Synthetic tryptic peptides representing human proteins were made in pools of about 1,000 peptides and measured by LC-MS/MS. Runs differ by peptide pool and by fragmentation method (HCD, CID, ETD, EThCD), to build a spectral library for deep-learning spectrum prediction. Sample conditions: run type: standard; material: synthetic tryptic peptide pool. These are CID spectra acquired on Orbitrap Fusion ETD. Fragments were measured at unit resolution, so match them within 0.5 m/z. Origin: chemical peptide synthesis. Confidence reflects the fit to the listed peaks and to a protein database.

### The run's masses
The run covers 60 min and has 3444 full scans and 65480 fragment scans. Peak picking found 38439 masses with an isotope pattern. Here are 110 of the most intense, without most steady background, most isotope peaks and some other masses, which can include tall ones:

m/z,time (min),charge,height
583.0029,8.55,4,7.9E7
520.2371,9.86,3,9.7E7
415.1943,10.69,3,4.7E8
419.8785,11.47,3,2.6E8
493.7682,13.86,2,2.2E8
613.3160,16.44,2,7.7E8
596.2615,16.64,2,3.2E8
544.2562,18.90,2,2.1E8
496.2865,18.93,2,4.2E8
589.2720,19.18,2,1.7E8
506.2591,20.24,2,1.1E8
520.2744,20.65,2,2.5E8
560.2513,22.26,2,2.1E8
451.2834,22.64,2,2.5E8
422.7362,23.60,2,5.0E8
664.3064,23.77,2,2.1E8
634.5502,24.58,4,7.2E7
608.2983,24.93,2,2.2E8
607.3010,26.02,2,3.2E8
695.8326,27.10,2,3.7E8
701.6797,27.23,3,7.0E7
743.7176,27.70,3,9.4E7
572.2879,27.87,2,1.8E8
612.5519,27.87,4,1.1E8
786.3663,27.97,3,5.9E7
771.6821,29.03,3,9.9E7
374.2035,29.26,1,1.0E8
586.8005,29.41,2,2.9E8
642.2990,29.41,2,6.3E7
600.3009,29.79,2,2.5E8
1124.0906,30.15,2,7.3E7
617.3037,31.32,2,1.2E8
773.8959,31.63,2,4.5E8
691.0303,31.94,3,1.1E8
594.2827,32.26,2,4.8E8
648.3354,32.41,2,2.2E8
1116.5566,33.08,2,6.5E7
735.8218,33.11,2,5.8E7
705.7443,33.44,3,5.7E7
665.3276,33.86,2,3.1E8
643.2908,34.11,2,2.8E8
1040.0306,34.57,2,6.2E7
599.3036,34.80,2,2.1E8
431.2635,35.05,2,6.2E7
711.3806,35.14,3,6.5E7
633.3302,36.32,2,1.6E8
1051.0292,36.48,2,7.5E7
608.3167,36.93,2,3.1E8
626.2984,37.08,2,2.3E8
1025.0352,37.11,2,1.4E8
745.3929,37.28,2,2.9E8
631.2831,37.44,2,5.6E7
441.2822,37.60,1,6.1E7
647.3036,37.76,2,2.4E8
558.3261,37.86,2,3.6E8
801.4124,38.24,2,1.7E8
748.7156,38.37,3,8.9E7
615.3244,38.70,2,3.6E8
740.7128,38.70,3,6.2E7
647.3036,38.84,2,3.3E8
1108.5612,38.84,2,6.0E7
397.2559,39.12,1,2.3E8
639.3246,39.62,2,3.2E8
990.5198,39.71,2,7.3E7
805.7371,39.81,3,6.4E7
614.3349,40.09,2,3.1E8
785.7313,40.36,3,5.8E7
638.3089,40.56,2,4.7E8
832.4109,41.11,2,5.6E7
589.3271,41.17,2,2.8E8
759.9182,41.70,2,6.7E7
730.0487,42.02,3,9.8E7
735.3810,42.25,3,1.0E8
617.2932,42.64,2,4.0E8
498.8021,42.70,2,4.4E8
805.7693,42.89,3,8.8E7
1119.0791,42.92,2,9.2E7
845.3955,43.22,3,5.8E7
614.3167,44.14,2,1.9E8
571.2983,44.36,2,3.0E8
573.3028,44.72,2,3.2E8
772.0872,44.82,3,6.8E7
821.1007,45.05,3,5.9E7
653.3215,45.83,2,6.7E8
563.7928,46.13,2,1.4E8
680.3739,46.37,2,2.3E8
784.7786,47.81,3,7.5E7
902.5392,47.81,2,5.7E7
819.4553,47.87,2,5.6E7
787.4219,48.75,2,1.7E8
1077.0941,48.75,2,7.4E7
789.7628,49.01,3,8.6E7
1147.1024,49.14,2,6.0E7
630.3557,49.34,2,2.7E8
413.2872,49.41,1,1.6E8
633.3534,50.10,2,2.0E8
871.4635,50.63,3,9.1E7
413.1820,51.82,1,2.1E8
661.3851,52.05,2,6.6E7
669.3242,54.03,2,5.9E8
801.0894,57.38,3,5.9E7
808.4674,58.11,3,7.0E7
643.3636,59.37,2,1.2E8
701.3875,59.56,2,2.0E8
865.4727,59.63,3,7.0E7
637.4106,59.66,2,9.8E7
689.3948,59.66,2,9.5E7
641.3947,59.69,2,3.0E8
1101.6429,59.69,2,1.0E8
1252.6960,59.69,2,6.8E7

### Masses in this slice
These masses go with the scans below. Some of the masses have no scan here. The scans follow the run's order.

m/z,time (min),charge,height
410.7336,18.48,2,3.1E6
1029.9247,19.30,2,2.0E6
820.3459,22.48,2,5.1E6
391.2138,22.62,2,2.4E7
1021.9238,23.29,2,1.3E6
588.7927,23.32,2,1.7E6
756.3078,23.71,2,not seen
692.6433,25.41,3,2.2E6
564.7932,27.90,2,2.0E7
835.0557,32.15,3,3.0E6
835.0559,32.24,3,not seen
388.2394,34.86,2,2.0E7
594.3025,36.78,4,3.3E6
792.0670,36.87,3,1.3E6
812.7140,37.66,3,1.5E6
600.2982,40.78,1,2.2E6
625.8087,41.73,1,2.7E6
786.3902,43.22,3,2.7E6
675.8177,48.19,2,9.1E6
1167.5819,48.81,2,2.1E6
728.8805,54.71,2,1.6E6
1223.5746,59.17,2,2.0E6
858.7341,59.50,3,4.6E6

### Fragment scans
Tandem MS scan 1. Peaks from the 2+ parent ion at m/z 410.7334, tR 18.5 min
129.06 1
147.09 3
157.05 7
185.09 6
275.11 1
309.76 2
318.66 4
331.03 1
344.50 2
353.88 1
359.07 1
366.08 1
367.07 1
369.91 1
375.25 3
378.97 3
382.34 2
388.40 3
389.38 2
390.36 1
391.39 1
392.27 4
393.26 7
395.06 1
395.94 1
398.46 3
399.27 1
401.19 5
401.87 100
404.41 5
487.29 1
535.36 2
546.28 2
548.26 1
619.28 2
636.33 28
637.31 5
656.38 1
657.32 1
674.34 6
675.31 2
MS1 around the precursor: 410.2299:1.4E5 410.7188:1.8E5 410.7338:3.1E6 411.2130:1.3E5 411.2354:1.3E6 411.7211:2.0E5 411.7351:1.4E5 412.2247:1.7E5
Assignments: 147.09 [y1 +K] | 388.40 [y3 +LQ] | 636.33 [y5 +TM(+15.99)] | 318.66 [y5++] | 375.25 [y6++ +L] | 185.09 [b2 +AL] | 674.34 [b6] | 157.05 [a2] | 401.87 [precursor-H2O++] | 637.31 [y5 13C] | 675.31 [b6 13C]
Putative peptide: ALTM(+15.99)LQK
Assignment confidence: firm

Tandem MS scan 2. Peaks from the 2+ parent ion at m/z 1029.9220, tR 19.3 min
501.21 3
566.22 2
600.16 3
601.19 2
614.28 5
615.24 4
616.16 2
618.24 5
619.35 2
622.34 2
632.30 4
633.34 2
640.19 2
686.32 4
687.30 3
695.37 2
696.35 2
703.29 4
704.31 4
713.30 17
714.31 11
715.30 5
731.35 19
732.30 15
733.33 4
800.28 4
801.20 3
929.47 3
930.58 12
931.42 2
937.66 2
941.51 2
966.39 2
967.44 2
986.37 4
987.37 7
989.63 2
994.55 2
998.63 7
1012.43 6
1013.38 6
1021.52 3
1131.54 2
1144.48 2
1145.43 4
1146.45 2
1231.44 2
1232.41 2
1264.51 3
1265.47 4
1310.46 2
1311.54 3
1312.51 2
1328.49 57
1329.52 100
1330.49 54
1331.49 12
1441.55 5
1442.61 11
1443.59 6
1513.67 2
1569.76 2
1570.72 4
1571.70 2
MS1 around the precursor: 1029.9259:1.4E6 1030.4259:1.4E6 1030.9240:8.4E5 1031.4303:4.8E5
Assignments: 566.22 [y5] | 800.28 [y7 +SM(+15.99)] | 929.47 [y8 +E] | 1328.49 [y12] | 1441.55 [y13 +L] | 1569.76 [y15 +GA] | 618.24 [b6] | 731.35 [b7 +L] | 1310.46 [y12-H2O] | 1311.54 [y12-NH3] | 600.16 [b6-H2O] | 1329.52 [b13-NH3] | 703.29 [a7] | 713.30 [b7-H2O or y6] | 619.35 [b6 13C] | 1312.51 [y12-NH3 13C] | 1330.49 [b13-NH3 13C]
Putative peptide: VTC(+57.02)EGALPSSQESM(+15.99)C(+57.02)SGDK
Assignment confidence: firm

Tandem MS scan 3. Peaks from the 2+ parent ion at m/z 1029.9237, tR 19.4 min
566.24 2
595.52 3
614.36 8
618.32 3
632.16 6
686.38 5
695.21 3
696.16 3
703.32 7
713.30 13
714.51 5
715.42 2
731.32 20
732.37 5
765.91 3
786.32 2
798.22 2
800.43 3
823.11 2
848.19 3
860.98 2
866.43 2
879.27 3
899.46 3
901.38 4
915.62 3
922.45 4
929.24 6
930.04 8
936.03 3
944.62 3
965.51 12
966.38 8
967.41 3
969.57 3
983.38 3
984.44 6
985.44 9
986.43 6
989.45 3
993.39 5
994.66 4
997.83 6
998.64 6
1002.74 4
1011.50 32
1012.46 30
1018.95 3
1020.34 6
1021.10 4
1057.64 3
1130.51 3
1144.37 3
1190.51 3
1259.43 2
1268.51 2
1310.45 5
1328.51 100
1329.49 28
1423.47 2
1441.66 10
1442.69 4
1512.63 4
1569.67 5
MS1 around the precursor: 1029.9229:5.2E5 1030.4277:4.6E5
The same precursor as scan 2 and at about the same time. Recurring here: scan 2's b6, b7, y5, y12, y13 and y15.
Assignments: 566.24 [y5] | 1144.37 [y10] | 1328.51 [y12 +PS] | 1441.66 [y13 +L] | 1512.63 [y14 +A] | 1569.67 [y15 +G] | 618.32 [b6] | 731.32 [b7 +L] | 1130.51 [b11] | 695.21 [y6-H2O] | 1310.45 [y12-H2O] | 984.44 [b10-H2O] | 985.44 [b10-NH3] | 703.32 [a7] | 713.30 [y6 or b7-H2O] | 732.37 [b7 13C] | 986.43 [b10-NH3 13C] | 1329.49 [y12 13C] | 1442.69 [y13 13C]
Putative peptide: VTC(+57.02)EGALPSSQESM(+15.99)C(+57.02)SGDK
Assignment confidence: firm

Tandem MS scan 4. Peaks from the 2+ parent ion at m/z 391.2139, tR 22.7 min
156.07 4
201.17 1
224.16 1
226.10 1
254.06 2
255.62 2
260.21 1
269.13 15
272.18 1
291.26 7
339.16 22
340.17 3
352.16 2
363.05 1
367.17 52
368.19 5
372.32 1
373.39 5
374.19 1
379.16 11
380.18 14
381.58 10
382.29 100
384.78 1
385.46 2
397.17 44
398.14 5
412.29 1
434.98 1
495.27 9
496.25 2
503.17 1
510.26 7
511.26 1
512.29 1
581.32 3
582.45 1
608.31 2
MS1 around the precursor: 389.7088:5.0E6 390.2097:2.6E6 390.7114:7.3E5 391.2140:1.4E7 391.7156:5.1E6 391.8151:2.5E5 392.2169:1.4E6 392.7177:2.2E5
Assignments: 156.07 [y1 +H] | 269.13 [y2 +L] | 397.17 [y3 +Q] | 510.26 [y4 +I] | 581.32 [y5 +A] | 291.26 [y5++] | 379.16 [y3-H2O] | 380.18 [y3-NH3] | 254.06 [b3-H2O] | 367.17 [b4-H2O] | 495.27 [b5-H2O] | 608.31 [b6-H2O] | 382.29 [precursor-H2O++] | 398.14 [y3 13C] | 511.26 [y4 13C] | 582.45 [y5 13C]
Putative peptide: EAAIQLH
Assignment confidence: firm

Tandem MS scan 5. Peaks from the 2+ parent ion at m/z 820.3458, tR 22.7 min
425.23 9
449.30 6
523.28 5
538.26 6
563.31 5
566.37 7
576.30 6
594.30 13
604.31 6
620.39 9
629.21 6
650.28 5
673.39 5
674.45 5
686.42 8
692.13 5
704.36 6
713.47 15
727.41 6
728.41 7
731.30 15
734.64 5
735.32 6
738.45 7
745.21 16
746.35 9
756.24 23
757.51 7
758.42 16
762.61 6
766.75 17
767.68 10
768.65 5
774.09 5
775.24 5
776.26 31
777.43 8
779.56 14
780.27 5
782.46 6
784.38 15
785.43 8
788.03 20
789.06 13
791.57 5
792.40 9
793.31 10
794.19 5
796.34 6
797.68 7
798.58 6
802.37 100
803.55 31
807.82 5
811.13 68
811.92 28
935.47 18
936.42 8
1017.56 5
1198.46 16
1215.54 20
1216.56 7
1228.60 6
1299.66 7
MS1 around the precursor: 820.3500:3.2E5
Assignments: 425.23 [y4] | 538.26 [y5 +I] | 738.45 [y7 +AE] | 756.24 [y14++] | 594.30 [b5] | 731.30 [b6 +H] | 1215.54 [b11] | 776.26 [b14++ +STM(+15.99)] | 650.28 [y6-NH3] | 576.30 [b5-H2O] | 1198.46 [b11-NH3] | 811.13 [precursor-H2O++] | 1216.56 [b11 13C]
Putative peptide: QFTGC(+57.02)HGNAEISTM(+15.99)A
Assignment confidence: firm

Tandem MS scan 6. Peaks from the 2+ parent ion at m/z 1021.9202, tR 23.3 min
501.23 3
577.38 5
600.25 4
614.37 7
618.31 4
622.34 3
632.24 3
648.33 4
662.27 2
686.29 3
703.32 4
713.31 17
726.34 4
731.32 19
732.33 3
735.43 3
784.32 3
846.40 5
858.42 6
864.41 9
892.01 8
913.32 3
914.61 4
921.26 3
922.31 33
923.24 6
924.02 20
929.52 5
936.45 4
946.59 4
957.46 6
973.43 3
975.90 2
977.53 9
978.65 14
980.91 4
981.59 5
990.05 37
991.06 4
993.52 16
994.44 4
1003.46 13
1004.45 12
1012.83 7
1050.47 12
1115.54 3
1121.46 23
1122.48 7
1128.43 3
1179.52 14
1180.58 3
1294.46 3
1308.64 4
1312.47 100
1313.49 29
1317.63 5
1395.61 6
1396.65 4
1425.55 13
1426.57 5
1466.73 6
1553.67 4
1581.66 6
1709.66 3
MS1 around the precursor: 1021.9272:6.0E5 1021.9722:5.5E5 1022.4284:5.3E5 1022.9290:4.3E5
Against scan 2, the neutral mass is about 16.00 Da lighter. The peaks in common include scan 2's b6 and b7. Moved by the same mass: that scan's y7 to 784.32, y8 to 913.32, y12 to 1312.47, y13 to 1425.55, y15 to 1553.67.
Assignments: 784.32 [y7] | 913.32 [y8 +E] | 1128.43 [y10 +SQ] | 1312.47 [y12 +PS] | 1425.55 [y13 +L] | 1553.67 [y15 +GA] | 922.31 [y17++ +C(+57.02)E] | 618.31 [b6] | 731.32 [b7 +L] | 1294.46 [y12-H2O] | 600.25 [b6-H2O] | 703.32 [a7] | 713.31 [b7-H2O or y13++] | 732.33 [b7 13C] | 1313.49 [y12 13C] | 1426.57 [y13 13C]
Putative peptide: VTC(+57.02)EGALPSSQESMC(+57.02)SGDK
Assignment confidence: good

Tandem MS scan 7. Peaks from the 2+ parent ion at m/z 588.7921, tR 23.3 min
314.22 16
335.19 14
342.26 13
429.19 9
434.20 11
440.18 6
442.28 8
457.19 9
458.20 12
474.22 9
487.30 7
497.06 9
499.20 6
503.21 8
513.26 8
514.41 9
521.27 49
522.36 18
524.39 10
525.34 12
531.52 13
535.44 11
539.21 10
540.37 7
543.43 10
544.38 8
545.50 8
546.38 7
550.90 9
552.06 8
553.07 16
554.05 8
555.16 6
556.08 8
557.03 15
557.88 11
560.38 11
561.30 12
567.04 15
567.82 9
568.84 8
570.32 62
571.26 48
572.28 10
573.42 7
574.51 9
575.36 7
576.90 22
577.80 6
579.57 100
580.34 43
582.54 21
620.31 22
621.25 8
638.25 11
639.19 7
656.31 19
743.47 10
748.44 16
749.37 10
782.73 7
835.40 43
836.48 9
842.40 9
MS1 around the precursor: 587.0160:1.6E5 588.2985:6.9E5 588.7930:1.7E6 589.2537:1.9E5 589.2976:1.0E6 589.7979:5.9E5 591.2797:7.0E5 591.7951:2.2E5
Assignments: 335.19 [y2 +C(+57.02)R] | 434.20 [y3 +V] | 521.27 [y4 +S] | 620.31 [y5 +V] | 748.44 [y6 +Q] | 835.40 [y7 +S] | 560.38 [y11++] | 342.26 [b5] | 429.19 [b6 +S] | 656.31 [b8 +QV] | 743.47 [b9 +S] | 842.40 [b10 +V] | 314.22 [a5] | 503.21 [y4-H2O or y9++] | 579.57 [precursor-H2O++] | 522.36 [y4 13C] | 621.25 [y5 13C] | 749.37 [y6 13C] | 836.48 [y7 13C]
Putative peptide: GGGGLSQVSVC(+57.02)R
Assignment confidence: firm

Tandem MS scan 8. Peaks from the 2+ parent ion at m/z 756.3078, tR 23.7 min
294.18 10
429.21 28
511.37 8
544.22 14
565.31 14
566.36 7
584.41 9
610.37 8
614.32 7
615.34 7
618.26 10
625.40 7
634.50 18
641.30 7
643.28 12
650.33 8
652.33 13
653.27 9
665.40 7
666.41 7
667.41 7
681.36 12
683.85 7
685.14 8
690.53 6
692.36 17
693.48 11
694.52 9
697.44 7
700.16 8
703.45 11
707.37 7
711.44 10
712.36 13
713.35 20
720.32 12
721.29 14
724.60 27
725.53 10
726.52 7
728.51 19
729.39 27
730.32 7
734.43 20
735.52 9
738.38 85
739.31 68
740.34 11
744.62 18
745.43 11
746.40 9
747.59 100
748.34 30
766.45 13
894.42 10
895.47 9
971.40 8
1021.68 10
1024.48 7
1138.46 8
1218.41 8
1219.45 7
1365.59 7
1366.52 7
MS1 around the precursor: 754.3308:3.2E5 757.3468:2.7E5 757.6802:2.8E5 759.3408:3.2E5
Assignments: 294.18 [y2 +FK] | 565.31 [y5 +GDV] | 652.33 [y6 +S] | 766.45 [y7 +N] | 894.42 [y8 +Q] | 1138.46 [y10 +DE] | 634.50 [y11++ +E] | 618.26 [b5] | 1218.41 [b11] | 1365.59 [b12 +F] | 625.40 [y11-H2O++] | 747.59 [precursor-H2O++] | 566.36 [y5 13C] | 1219.45 [b11 13C] | 1366.52 [b12 13C]
Putative peptide: DEEDEQNSGDVFK
Assignment confidence: firm

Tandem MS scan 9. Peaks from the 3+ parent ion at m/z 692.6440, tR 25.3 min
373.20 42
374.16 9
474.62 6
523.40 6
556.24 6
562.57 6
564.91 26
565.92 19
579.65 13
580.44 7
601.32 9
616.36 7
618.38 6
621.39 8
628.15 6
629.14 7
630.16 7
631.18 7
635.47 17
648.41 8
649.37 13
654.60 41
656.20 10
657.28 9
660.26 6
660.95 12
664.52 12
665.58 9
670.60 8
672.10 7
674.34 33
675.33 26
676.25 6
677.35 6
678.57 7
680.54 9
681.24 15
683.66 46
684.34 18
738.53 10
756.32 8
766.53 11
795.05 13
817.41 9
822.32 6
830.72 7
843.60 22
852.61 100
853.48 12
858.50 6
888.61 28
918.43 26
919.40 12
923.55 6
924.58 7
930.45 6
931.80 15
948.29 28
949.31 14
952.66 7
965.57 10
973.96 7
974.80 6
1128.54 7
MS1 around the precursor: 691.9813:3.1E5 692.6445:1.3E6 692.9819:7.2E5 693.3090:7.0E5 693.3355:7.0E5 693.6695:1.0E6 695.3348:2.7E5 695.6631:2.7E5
Assignments: 373.20 [y3 +PEK] | 601.32 [y5 +LD] | 817.41 [y7 +SE] | 918.43 [y8 +T] | 1128.54 [y10 +PL] | 564.91 [y10++] | 766.53 [y13++ +HEH] | 888.61 [y15++ +DE] | 952.66 [y17++ +GA] | 635.47 [y17+++] | 654.60 [y18+++ +G] | 948.29 [b9] | 474.62 [b9++] | 523.40 [b10++ +P] | 579.65 [b11++ +L] | 738.53 [b14++ +TSE] | 795.05 [b15++ +L] | 852.61 [b16++ +D] | 965.57 [b18++ +PE] | 621.39 [b12-H2O++] | 843.60 [b16-H2O++] | 374.16 [y3 13C] | 919.40 [y8 13C] | 949.31 [b9 13C]
Putative peptide: DGGADEHEHPLTSELDPEK
Assignment confidence: firm

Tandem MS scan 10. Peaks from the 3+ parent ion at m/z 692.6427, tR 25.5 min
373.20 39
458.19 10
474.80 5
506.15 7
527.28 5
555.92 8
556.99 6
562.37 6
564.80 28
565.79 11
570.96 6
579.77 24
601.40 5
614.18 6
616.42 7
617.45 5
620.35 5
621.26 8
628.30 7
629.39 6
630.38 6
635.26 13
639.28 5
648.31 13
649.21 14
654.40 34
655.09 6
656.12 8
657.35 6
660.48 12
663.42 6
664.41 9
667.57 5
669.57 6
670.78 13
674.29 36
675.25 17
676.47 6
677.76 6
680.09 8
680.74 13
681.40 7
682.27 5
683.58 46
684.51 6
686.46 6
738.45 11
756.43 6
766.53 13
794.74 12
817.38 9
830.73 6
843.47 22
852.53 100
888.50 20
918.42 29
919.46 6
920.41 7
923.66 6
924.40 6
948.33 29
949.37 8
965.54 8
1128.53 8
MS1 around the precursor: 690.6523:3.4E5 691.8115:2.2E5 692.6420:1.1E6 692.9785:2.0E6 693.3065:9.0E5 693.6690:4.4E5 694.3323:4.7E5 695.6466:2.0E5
The same precursor as scan 9 and at about the same time. The peaks in common include scan 9's y5, y7, y8, y10, y10++, y13++, y15++ and y18+++.
Assignments: 373.20 [y3 +PEK] | 601.40 [y5 +LD] | 817.38 [y7 +SE] | 918.42 [y8 +T] | 1128.53 [y10 +PL] | 564.80 [y10++] | 766.53 [y13++ +HEH] | 888.50 [y15++ +DE] | 654.40 [y18+++ +GGA] | 948.33 [b9] | 474.80 [b9++] | 579.77 [b11++ +PL] | 630.38 [b12++ +T] | 738.45 [b14++ +SE] | 794.74 [b15++ +L] | 852.53 [b16++ +D] | 965.54 [b18++ +PE] | 555.92 [y10-H2O++] | 843.47 [b16-H2O++] | 919.46 [y8 13C] | 949.37 [b9 13C]
Putative peptide: DGGADEHEHPLTSELDPEK
Assignment confidence: firm

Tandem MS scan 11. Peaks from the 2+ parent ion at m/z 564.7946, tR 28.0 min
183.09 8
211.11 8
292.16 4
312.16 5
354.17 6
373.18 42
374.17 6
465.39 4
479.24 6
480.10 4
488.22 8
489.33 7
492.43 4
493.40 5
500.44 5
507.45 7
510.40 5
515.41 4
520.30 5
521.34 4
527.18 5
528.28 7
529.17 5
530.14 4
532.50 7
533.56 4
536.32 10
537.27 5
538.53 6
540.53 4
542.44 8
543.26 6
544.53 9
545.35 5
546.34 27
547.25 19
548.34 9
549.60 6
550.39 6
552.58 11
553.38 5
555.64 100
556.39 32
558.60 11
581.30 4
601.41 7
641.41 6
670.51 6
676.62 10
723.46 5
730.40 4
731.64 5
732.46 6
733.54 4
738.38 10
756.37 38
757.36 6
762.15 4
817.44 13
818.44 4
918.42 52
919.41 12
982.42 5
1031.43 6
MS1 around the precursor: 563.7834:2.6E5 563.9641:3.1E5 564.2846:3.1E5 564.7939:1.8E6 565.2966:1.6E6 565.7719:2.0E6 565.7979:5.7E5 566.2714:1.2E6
Against scan 10, the neutral mass is about 947.33 Da lighter. Recurring here: that scan's y3, y5, y7 and y8.
Assignments: 373.18 [y3 +PEK] | 488.22 [y4 +D] | 601.41 [y5 +L] | 730.40 [y6 +E] | 817.44 [y7 +S] | 918.42 [y8 +T] | 1031.43 [y9 +L] | 211.11 [b2 +PL] | 312.16 [b3 +T] | 528.28 [b5 +SE] | 641.41 [b6 +L] | 756.37 [b7 +D] | 982.42 [b9 +PE] | 738.38 [b7-H2O] | 183.09 [a2] | 555.64 [precursor-H2O++] | 374.17 [y3 13C] | 757.36 [b7 13C] | 818.44 [y7 13C] | 919.41 [y8 13C]
Putative peptide: PLTSELDPEK
Assignment confidence: firm

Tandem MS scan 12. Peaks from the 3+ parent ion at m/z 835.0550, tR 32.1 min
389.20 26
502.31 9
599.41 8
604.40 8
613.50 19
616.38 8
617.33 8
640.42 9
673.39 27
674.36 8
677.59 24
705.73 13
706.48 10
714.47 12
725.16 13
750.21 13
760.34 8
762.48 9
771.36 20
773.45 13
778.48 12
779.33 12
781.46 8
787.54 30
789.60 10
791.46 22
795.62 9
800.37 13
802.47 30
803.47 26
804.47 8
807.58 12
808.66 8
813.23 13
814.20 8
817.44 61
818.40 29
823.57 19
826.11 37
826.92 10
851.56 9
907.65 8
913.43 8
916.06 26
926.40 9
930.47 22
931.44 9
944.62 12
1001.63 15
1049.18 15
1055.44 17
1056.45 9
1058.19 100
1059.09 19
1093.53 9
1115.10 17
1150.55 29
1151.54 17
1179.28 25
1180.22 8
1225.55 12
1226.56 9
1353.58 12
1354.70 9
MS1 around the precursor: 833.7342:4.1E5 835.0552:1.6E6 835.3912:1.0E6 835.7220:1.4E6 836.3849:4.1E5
Assignments: 389.20 [y3 +NQK] | 502.31 [y4 +I] | 616.38 [y5 +N] | 673.39 [y6 +G] | 802.47 [y7 +E] | 930.47 [y8 +Q] | 1093.53 [y9 +Y] | 1150.55 [y10 +G] | 725.16 [y13++ +GLQ] | 789.60 [y14++ +E] | 926.40 [b7] | 1055.44 [b8 +E] | 1225.55 [b10 +GL] | 613.50 [b10++] | 1353.58 [b11 +Q] | 677.59 [b11++] | 705.73 [b12++ +G] | 787.54 [b13++ +Y] | 851.56 [b14++ +Q] | 916.06 [b15++ +E] | 944.62 [b16++ +G] | 1001.63 [b17++ +N] | 1058.19 [b18++ +I] | 1115.10 [b19++ +N] | 1179.28 [b20++ +Q] | 599.41 [y5-NH3] | 913.43 [y8-NH3] | 604.40 [b10-H2O++] | 778.48 [b13-H2O++] | 674.36 [y6 13C] | 931.44 [y8 13C] | 1056.45 [b8 13C] | 1151.54 [y10 13C] | 1226.56 [b10 13C] | 1354.70 [b11 13C]
Putative peptide: DSEYRQFEGLQGYQEGNINQK
Assignment confidence: firm

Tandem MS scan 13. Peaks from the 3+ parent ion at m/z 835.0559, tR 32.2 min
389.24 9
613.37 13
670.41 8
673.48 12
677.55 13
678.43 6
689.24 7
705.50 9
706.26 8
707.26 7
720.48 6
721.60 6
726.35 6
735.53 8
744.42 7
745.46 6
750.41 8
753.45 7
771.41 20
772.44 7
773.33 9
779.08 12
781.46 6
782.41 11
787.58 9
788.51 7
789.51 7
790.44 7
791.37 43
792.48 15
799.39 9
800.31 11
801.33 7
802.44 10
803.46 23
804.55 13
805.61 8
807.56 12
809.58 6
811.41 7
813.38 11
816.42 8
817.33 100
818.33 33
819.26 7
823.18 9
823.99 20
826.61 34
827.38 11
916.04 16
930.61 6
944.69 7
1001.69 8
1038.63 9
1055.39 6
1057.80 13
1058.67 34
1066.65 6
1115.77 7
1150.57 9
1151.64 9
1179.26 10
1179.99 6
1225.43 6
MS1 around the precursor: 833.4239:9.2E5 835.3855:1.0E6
The same precursor as scan 12 and at about the same time. The peaks in common include that scan's b18++, b20++, y3, y6, y7, y8, y10 and y14++.
Assignments: 389.24 [y3 +NQK] | 673.48 [y6 +GNI] | 802.44 [y7 +E] | 930.61 [y8 +Q] | 1150.57 [y10 +GY] | 789.51 [y14++] | 670.41 [y17+++ +RQF] | 1055.39 [b8] | 1225.43 [b10 +GL] | 613.37 [b10++] | 677.55 [b11++ +Q] | 787.58 [b13++ +GY] | 916.04 [b15++ +QE] | 944.69 [b16++ +G] | 1001.69 [b17++ +N] | 1057.80 [b18++ +I] | 1179.26 [b20++ +NQ]
Putative peptide: DSEYRQFEGLQGYQEGNINQK
Assignment confidence: firm

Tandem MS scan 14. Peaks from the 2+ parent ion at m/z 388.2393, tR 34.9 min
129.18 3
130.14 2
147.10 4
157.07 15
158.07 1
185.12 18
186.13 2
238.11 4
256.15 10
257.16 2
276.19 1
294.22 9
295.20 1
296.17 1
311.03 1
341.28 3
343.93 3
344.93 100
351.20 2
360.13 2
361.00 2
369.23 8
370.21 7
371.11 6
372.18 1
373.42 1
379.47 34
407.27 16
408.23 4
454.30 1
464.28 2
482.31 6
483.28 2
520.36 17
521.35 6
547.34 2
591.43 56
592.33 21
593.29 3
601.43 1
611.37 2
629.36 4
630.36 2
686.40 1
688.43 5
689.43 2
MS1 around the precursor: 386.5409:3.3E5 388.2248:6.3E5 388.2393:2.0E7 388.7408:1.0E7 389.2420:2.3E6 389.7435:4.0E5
Assignments: 147.10 [y1 +K] | 294.22 [y2 +F] | 407.27 [y3 +L] | 520.36 [y4 +L] | 591.43 [y5 +A] | 688.43 [y6 +P] | 344.93 [y6++] | 185.12 [b2 +SP] | 256.15 [b3 +A] | 369.23 [b4 +L] | 482.31 [b5 +L] | 629.36 [b6 +F] | 129.18 [y1-H2O] | 238.11 [b3-H2O] | 157.07 [a2] | 341.28 [a4] | 379.47 [precursor-H2O++] | 408.23 [y3 13C] | 483.28 [b5 13C] | 521.35 [y4 13C] | 592.33 [y5 13C] | 689.43 [y6 13C]
Putative peptide: SPALLFK
Assignment confidence: firm

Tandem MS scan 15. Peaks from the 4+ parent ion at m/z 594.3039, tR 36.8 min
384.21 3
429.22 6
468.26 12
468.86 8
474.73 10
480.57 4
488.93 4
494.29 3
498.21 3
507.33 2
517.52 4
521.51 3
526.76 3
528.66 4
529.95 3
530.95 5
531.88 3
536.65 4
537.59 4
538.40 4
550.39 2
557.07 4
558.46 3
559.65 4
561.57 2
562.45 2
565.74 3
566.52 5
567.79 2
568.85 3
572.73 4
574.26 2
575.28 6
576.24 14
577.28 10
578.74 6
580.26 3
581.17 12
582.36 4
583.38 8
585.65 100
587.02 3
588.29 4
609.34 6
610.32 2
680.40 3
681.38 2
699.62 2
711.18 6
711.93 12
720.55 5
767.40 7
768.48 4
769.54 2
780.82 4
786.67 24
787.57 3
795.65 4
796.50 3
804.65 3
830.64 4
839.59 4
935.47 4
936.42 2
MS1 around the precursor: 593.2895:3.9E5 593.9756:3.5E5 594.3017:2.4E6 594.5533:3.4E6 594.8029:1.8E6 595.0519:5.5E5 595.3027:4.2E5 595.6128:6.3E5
Assignments: 494.29 [y4] | 609.34 [y5 +D] | 680.40 [y6 +A] | 767.40 [y7 +S] | 935.47 [y9 +PA] | 468.26 [y9++] | 474.73 [b12-H2O+++] | 610.32 [y5 13C] | 768.48 [y7 13C] | 936.42 [y9 13C]
Putative peptide: QLQFTKWPDHGTPASADSFIK
Assignment confidence: good

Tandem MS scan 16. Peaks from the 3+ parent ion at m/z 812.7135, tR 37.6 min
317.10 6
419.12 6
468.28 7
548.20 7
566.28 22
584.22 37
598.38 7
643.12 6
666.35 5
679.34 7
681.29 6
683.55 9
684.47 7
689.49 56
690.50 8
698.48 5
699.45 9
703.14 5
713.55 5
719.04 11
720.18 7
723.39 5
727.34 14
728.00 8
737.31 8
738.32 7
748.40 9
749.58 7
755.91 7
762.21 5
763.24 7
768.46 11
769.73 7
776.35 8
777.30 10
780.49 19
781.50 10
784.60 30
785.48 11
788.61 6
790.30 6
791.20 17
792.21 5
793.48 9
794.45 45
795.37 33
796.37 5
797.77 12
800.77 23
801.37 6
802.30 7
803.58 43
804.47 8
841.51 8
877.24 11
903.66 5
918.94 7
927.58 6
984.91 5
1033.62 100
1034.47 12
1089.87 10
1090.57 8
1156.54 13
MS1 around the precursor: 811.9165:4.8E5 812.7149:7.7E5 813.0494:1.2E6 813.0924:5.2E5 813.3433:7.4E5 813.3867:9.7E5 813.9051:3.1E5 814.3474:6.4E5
Assignments: 719.04 [y12++] | 791.20 [y14++ +GS] | 841.51 [y15++ +T] | 877.24 [y16++ +A] | 927.58 [y17++ +T] | 984.91 [y18++ +D] | 1033.62 [y19++ +P] | 689.49 [y19+++] | 1089.87 [y20++ +I] | 468.28 [b4] | 777.30 [y7-H2O] | 566.28 [b5-NH3] | 666.35 [b6-H2O] | 737.31 [b7-H2O] | 727.34 [y20+++ or a7]
Putative peptide: EQIPDTATGSIFFPHC(+57.02)NSASTR
Assignment confidence: good

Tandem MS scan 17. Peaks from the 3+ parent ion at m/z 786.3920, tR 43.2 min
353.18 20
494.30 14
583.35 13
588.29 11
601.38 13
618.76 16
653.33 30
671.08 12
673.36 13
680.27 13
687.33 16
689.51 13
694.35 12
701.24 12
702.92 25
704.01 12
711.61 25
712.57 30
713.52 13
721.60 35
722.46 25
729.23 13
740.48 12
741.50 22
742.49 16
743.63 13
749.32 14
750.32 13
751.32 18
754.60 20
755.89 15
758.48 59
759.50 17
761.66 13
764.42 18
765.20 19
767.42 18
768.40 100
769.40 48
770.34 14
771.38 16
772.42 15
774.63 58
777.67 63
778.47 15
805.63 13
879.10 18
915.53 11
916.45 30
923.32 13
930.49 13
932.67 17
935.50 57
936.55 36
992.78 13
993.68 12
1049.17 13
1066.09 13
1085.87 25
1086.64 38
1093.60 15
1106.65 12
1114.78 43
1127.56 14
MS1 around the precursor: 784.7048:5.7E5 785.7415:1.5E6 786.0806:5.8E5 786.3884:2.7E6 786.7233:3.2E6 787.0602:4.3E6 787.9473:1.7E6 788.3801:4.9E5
Compared with scan 15, this peptide measures about 17.03 Da lighter. Recurring here: scan 15's y4, y6, y7 and y9.
Assignments: 494.30 [y4] | 680.27 [y6 +AD] | 767.42 [y7 +S] | 935.50 [y9 +PA] | 1093.60 [y11 +GT] | 673.36 [y13++ +DH] | 721.60 [y14++ +P] | 879.10 [y16++ +KW] | 353.18 [b3 +(-17.03)-QLQ] | 601.38 [b5 +FT] | 915.53 [b7 +KW] | 1127.56 [b9 +PD] | 932.67 [b17++] | 583.35 [b5-H2O] | 936.55 [y9 13C]
Putative peptide: (-17.03)-QLQFTKWPDHGTPASADSFIK
Assignment confidence: firm

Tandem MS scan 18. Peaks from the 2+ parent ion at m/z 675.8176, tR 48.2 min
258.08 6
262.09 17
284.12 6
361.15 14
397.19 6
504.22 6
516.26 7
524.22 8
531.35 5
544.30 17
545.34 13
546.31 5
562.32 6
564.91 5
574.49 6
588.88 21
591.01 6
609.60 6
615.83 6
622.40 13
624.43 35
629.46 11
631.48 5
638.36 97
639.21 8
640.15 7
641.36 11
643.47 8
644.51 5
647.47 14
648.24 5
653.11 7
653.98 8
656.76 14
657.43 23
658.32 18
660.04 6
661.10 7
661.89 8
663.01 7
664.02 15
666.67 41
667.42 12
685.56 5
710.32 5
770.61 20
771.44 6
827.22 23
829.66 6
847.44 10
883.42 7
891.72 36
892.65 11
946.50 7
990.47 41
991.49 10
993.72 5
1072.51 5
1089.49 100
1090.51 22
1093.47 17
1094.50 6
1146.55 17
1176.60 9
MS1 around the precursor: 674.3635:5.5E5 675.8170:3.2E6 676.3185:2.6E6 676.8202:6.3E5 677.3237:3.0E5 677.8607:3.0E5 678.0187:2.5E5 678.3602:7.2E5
Assignments: 262.09 [y3 +GEG] | 361.15 [y4 +V] | 524.22 [y5 +Y] | 710.32 [y6 +W] | 847.44 [y7 +H] | 946.50 [y8 +V] | 1093.47 [y9 +F] | 258.08 [b2 +WA] | 504.22 [b4 +FV] | 641.36 [b5 +H] | 990.47 [b7 +WY] | 1089.49 [b8 +V] | 1146.55 [b9 +G] | 638.36 [b10++ +E] | 666.67 [precursor-H2O++] | 991.49 [b7 13C] | 1090.51 [b8 13C] | 1094.50 [y9 13C]
Putative peptide: WAFVHWYVGEG
Assignment confidence: firm

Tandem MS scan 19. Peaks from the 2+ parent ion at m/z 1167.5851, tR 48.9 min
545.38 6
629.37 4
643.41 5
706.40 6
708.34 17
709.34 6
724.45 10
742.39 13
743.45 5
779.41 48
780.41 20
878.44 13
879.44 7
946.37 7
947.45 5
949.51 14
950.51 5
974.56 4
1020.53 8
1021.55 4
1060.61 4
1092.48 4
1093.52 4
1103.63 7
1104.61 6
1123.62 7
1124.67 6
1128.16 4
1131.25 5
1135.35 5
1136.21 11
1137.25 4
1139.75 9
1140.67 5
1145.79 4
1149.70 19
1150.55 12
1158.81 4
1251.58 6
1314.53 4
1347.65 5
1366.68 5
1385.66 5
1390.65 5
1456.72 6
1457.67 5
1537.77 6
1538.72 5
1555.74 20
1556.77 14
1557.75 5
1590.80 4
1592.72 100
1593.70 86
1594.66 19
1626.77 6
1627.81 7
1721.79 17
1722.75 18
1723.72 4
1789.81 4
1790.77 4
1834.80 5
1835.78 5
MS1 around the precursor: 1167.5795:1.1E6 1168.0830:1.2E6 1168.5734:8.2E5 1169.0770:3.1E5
Assignments: 545.38 [y4] | 708.34 [y5 +Y] | 779.41 [y6 +A] | 878.44 [y7 +V] | 949.51 [y8 +A] | 1020.53 [y9 +A] | 1251.58 [y11 +C(+57.02)A] | 1366.68 [y12 +D] | 1592.72 [y14 +PE] | 1721.79 [y15 +E] | 1834.80 [y16 +L] | 974.56 [y17++ +L] | 742.39 [b7] | 1314.53 [b12] | 1385.66 [b13 +A] | 1456.72 [b14 +A] | 1555.74 [b15 +V] | 1626.77 [b16 +A] | 1789.81 [b17 +Y] | 724.45 [b7-H2O] | 1537.77 [b15-H2O] | 709.34 [y5 13C] | 743.45 [b7 13C] | 780.41 [y6 13C] | 879.44 [y7 13C] | 1021.55 [y9 13C] | 1457.67 [b14 13C] | 1538.72 [b15-H2O 13C] | 1556.77 [b15 13C] | 1593.70 [y14 13C] | 1722.75 [y15 13C] | 1790.77 [b17 13C] | 1835.78 [y16 13C]
Putative peptide: VSSLLLEPEDC(+57.02)AAAVAYC(+57.02)LPR
Assignment confidence: good

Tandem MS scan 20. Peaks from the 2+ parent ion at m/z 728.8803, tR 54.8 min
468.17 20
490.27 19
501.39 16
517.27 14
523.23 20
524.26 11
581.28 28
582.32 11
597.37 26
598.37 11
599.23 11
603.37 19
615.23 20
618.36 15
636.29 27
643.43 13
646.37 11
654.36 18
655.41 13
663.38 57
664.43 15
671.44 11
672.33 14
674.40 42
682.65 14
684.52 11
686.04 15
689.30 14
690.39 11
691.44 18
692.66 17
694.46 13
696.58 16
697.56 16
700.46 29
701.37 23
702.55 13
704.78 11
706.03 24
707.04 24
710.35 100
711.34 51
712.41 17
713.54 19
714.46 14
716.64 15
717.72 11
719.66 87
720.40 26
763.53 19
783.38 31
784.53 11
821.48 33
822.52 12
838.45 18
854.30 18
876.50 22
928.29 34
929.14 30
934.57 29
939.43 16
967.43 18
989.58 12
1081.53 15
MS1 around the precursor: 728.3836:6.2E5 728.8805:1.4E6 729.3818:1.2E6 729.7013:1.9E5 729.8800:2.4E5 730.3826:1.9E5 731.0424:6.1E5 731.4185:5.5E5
Assignments: 523.23 [y4] | 636.29 [y5 +I] | 783.38 [y6 +F] | 967.43 [y8 +LA] | 490.27 [b5] | 603.37 [b6 +L] | 674.40 [b7 +A] | 821.48 [b8 +F] | 934.57 [b9 +I] | 1081.53 [b10 +M(+15.99)] | 663.38 [b12++ +ED] | 719.66 [precursor-H2O++] | 784.53 [y6 13C] | 822.52 [b8 13C]
Putative peptide: GHVPVLAFIM(+15.99)EDL
Assignment confidence: firm

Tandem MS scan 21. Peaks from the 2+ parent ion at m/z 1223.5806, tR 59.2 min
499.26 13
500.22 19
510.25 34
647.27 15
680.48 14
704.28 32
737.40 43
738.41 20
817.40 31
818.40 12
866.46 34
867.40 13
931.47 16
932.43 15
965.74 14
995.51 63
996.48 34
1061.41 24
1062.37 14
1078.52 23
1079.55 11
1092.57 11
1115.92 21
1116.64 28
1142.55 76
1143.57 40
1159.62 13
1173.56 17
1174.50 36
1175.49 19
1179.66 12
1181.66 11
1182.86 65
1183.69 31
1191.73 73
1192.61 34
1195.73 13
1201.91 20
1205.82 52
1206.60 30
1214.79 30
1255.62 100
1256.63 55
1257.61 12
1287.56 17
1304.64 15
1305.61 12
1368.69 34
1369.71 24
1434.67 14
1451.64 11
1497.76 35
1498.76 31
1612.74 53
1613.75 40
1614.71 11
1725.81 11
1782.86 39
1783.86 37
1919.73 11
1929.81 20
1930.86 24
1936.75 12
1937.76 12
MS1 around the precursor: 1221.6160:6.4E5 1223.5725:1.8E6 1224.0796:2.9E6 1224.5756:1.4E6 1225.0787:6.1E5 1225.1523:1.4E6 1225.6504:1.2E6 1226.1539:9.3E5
Assignments: 510.25 [y4] | 680.48 [y6 +GI] | 737.40 [y7 +G] | 866.46 [y8 +E] | 995.51 [y9 +E] | 1142.55 [y10 +M(+15.99)] | 1255.62 [y11 +L] | 1368.69 [y12 +I] | 1497.76 [y13 +E] | 1612.74 [y14 +D] | 1725.81 [y15 +L] | 1782.86 [y16 +G] | 1929.81 [y17 +F] | 965.74 [y17++] | 1159.62 [y20++ +SWD] | 1078.52 [b9] | 1304.64 [b11 +IL] | 1451.64 [b12 +M(+15.99)] | 1936.75 [b17] | 499.26 [b4-H2O] | 500.22 [b4-NH3] | 647.27 [b5-NH3] | 704.28 [b6-NH3] | 817.40 [b7-NH3] | 931.47 [b8-H2O] | 1061.41 [b9-NH3] | 1173.56 [b10-H2O] | 1174.50 [b10-NH3] | 1287.56 [b11-NH3] | 1434.67 [b12-NH3] | 1214.79 [precursor-H2O++] | 738.41 [y7 13C] | 818.40 [b7-NH3 13C] | 867.40 [y8 13C] | 996.48 [y9 13C] | 1062.37 [b9-NH3 13C] | 1079.55 [b9 13C] | 1143.57 [y10 13C] | 1175.49 [b10-NH3 13C] | 1256.63 [y11 13C] | 1305.61 [b11 13C] | 1369.71 [y12 13C] | 1498.76 [y13 13C] | 1613.75 [y14 13C] | 1783.86 [y16 13C] | 1930.86 [y17 13C] | 1937.76 [b17 13C]
Putative peptide: QSWDFGLDEILM(+15.99)EEGGIYSLK
Assignment confidence: firm

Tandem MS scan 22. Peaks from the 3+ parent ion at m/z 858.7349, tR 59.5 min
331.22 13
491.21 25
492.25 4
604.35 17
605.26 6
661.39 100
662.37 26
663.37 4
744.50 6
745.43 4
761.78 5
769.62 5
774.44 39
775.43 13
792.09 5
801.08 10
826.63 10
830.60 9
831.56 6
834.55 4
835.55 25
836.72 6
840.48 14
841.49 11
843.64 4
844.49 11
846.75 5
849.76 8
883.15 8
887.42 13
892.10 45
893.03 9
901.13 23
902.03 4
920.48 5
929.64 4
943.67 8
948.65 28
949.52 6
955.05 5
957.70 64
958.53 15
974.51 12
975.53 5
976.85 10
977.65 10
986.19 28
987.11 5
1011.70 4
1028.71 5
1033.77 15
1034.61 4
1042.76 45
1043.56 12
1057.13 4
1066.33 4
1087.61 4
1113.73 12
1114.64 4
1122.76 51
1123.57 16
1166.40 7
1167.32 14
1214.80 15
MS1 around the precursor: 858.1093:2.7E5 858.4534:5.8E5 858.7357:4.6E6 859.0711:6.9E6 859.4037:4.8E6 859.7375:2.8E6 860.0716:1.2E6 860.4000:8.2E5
Assignments: 331.22 [y3 +PSK] | 491.21 [y4 +C(+57.02)] | 604.35 [y5 +L] | 661.39 [y6 +G] | 774.44 [y7 +L] | 887.42 [y8 +L] | 974.51 [y9 +S] | 1087.61 [y10 +L] | 744.50 [b12++] | 801.08 [b13++ +L] | 844.49 [b14++ +S] | 901.13 [b15++ +L] | 957.70 [b16++ +L] | 986.19 [b17++ +G] | 1042.76 [b18++ +L] | 1122.76 [b19++ +C(+57.02)] | 1214.80 [b21++ +PS] | 835.55 [b14-H2O++] | 892.10 [b15-H2O++] | 948.65 [b16-H2O++] | 1033.77 [b18-H2O++] | 1113.73 [b19-H2O++] | 492.25 [y4 13C] | 605.26 [y5 13C] | 662.37 [y6 13C] | 775.43 [y7 13C] | 975.53 [y9 13C]
Putative peptide: MDDDYEAYHSLFLSLLGLC(+57.02)PSK
Assignment confidence: firm

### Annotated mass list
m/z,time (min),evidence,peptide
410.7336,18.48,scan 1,ALTM(+15.99)LQK
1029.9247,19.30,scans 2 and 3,VTC(+57.02)EGALPSSQESM(+15.99)C(+57.02)SGDK
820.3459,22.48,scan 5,QFTGC(+57.02)HGNAEISTM(+15.99)A
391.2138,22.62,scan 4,EAAIQLH
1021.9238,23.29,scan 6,VTC(+57.02)EGALPSSQESMC(+57.02)SGDK
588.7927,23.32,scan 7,GGGGLSQVSVC(+57.02)R
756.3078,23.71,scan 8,DEEDEQNSGDVFK
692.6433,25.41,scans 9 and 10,DGGADEHEHPLTSELDPEK
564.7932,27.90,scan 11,PLTSELDPEK
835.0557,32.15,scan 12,DSEYRQFEGLQGYQEGNINQK
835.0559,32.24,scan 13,DSEYRQFEGLQGYQEGNINQK
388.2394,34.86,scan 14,SPALLFK
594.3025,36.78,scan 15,QLQFTKWPDHGTPASADSFIK
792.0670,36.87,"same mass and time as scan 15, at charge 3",QLQFTKWPDHGTPASADSFIK
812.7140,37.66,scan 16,EQIPDTATGSIFFPHC(+57.02)NSASTR
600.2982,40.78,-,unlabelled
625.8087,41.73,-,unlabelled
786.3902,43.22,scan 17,(-17.03)-QLQFTKWPDHGTPASADSFIK
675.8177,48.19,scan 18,WAFVHWYVGEG
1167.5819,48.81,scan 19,VSSLLLEPEDC(+57.02)AAAVAYC(+57.02)LPR
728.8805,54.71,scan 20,GHVPVLAFIM(+15.99)EDL
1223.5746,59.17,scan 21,QSWDFGLDEILM(+15.99)EEGGIYSLK
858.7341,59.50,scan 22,MDDDYEAYHSLFLSLLGLC(+57.02)PSK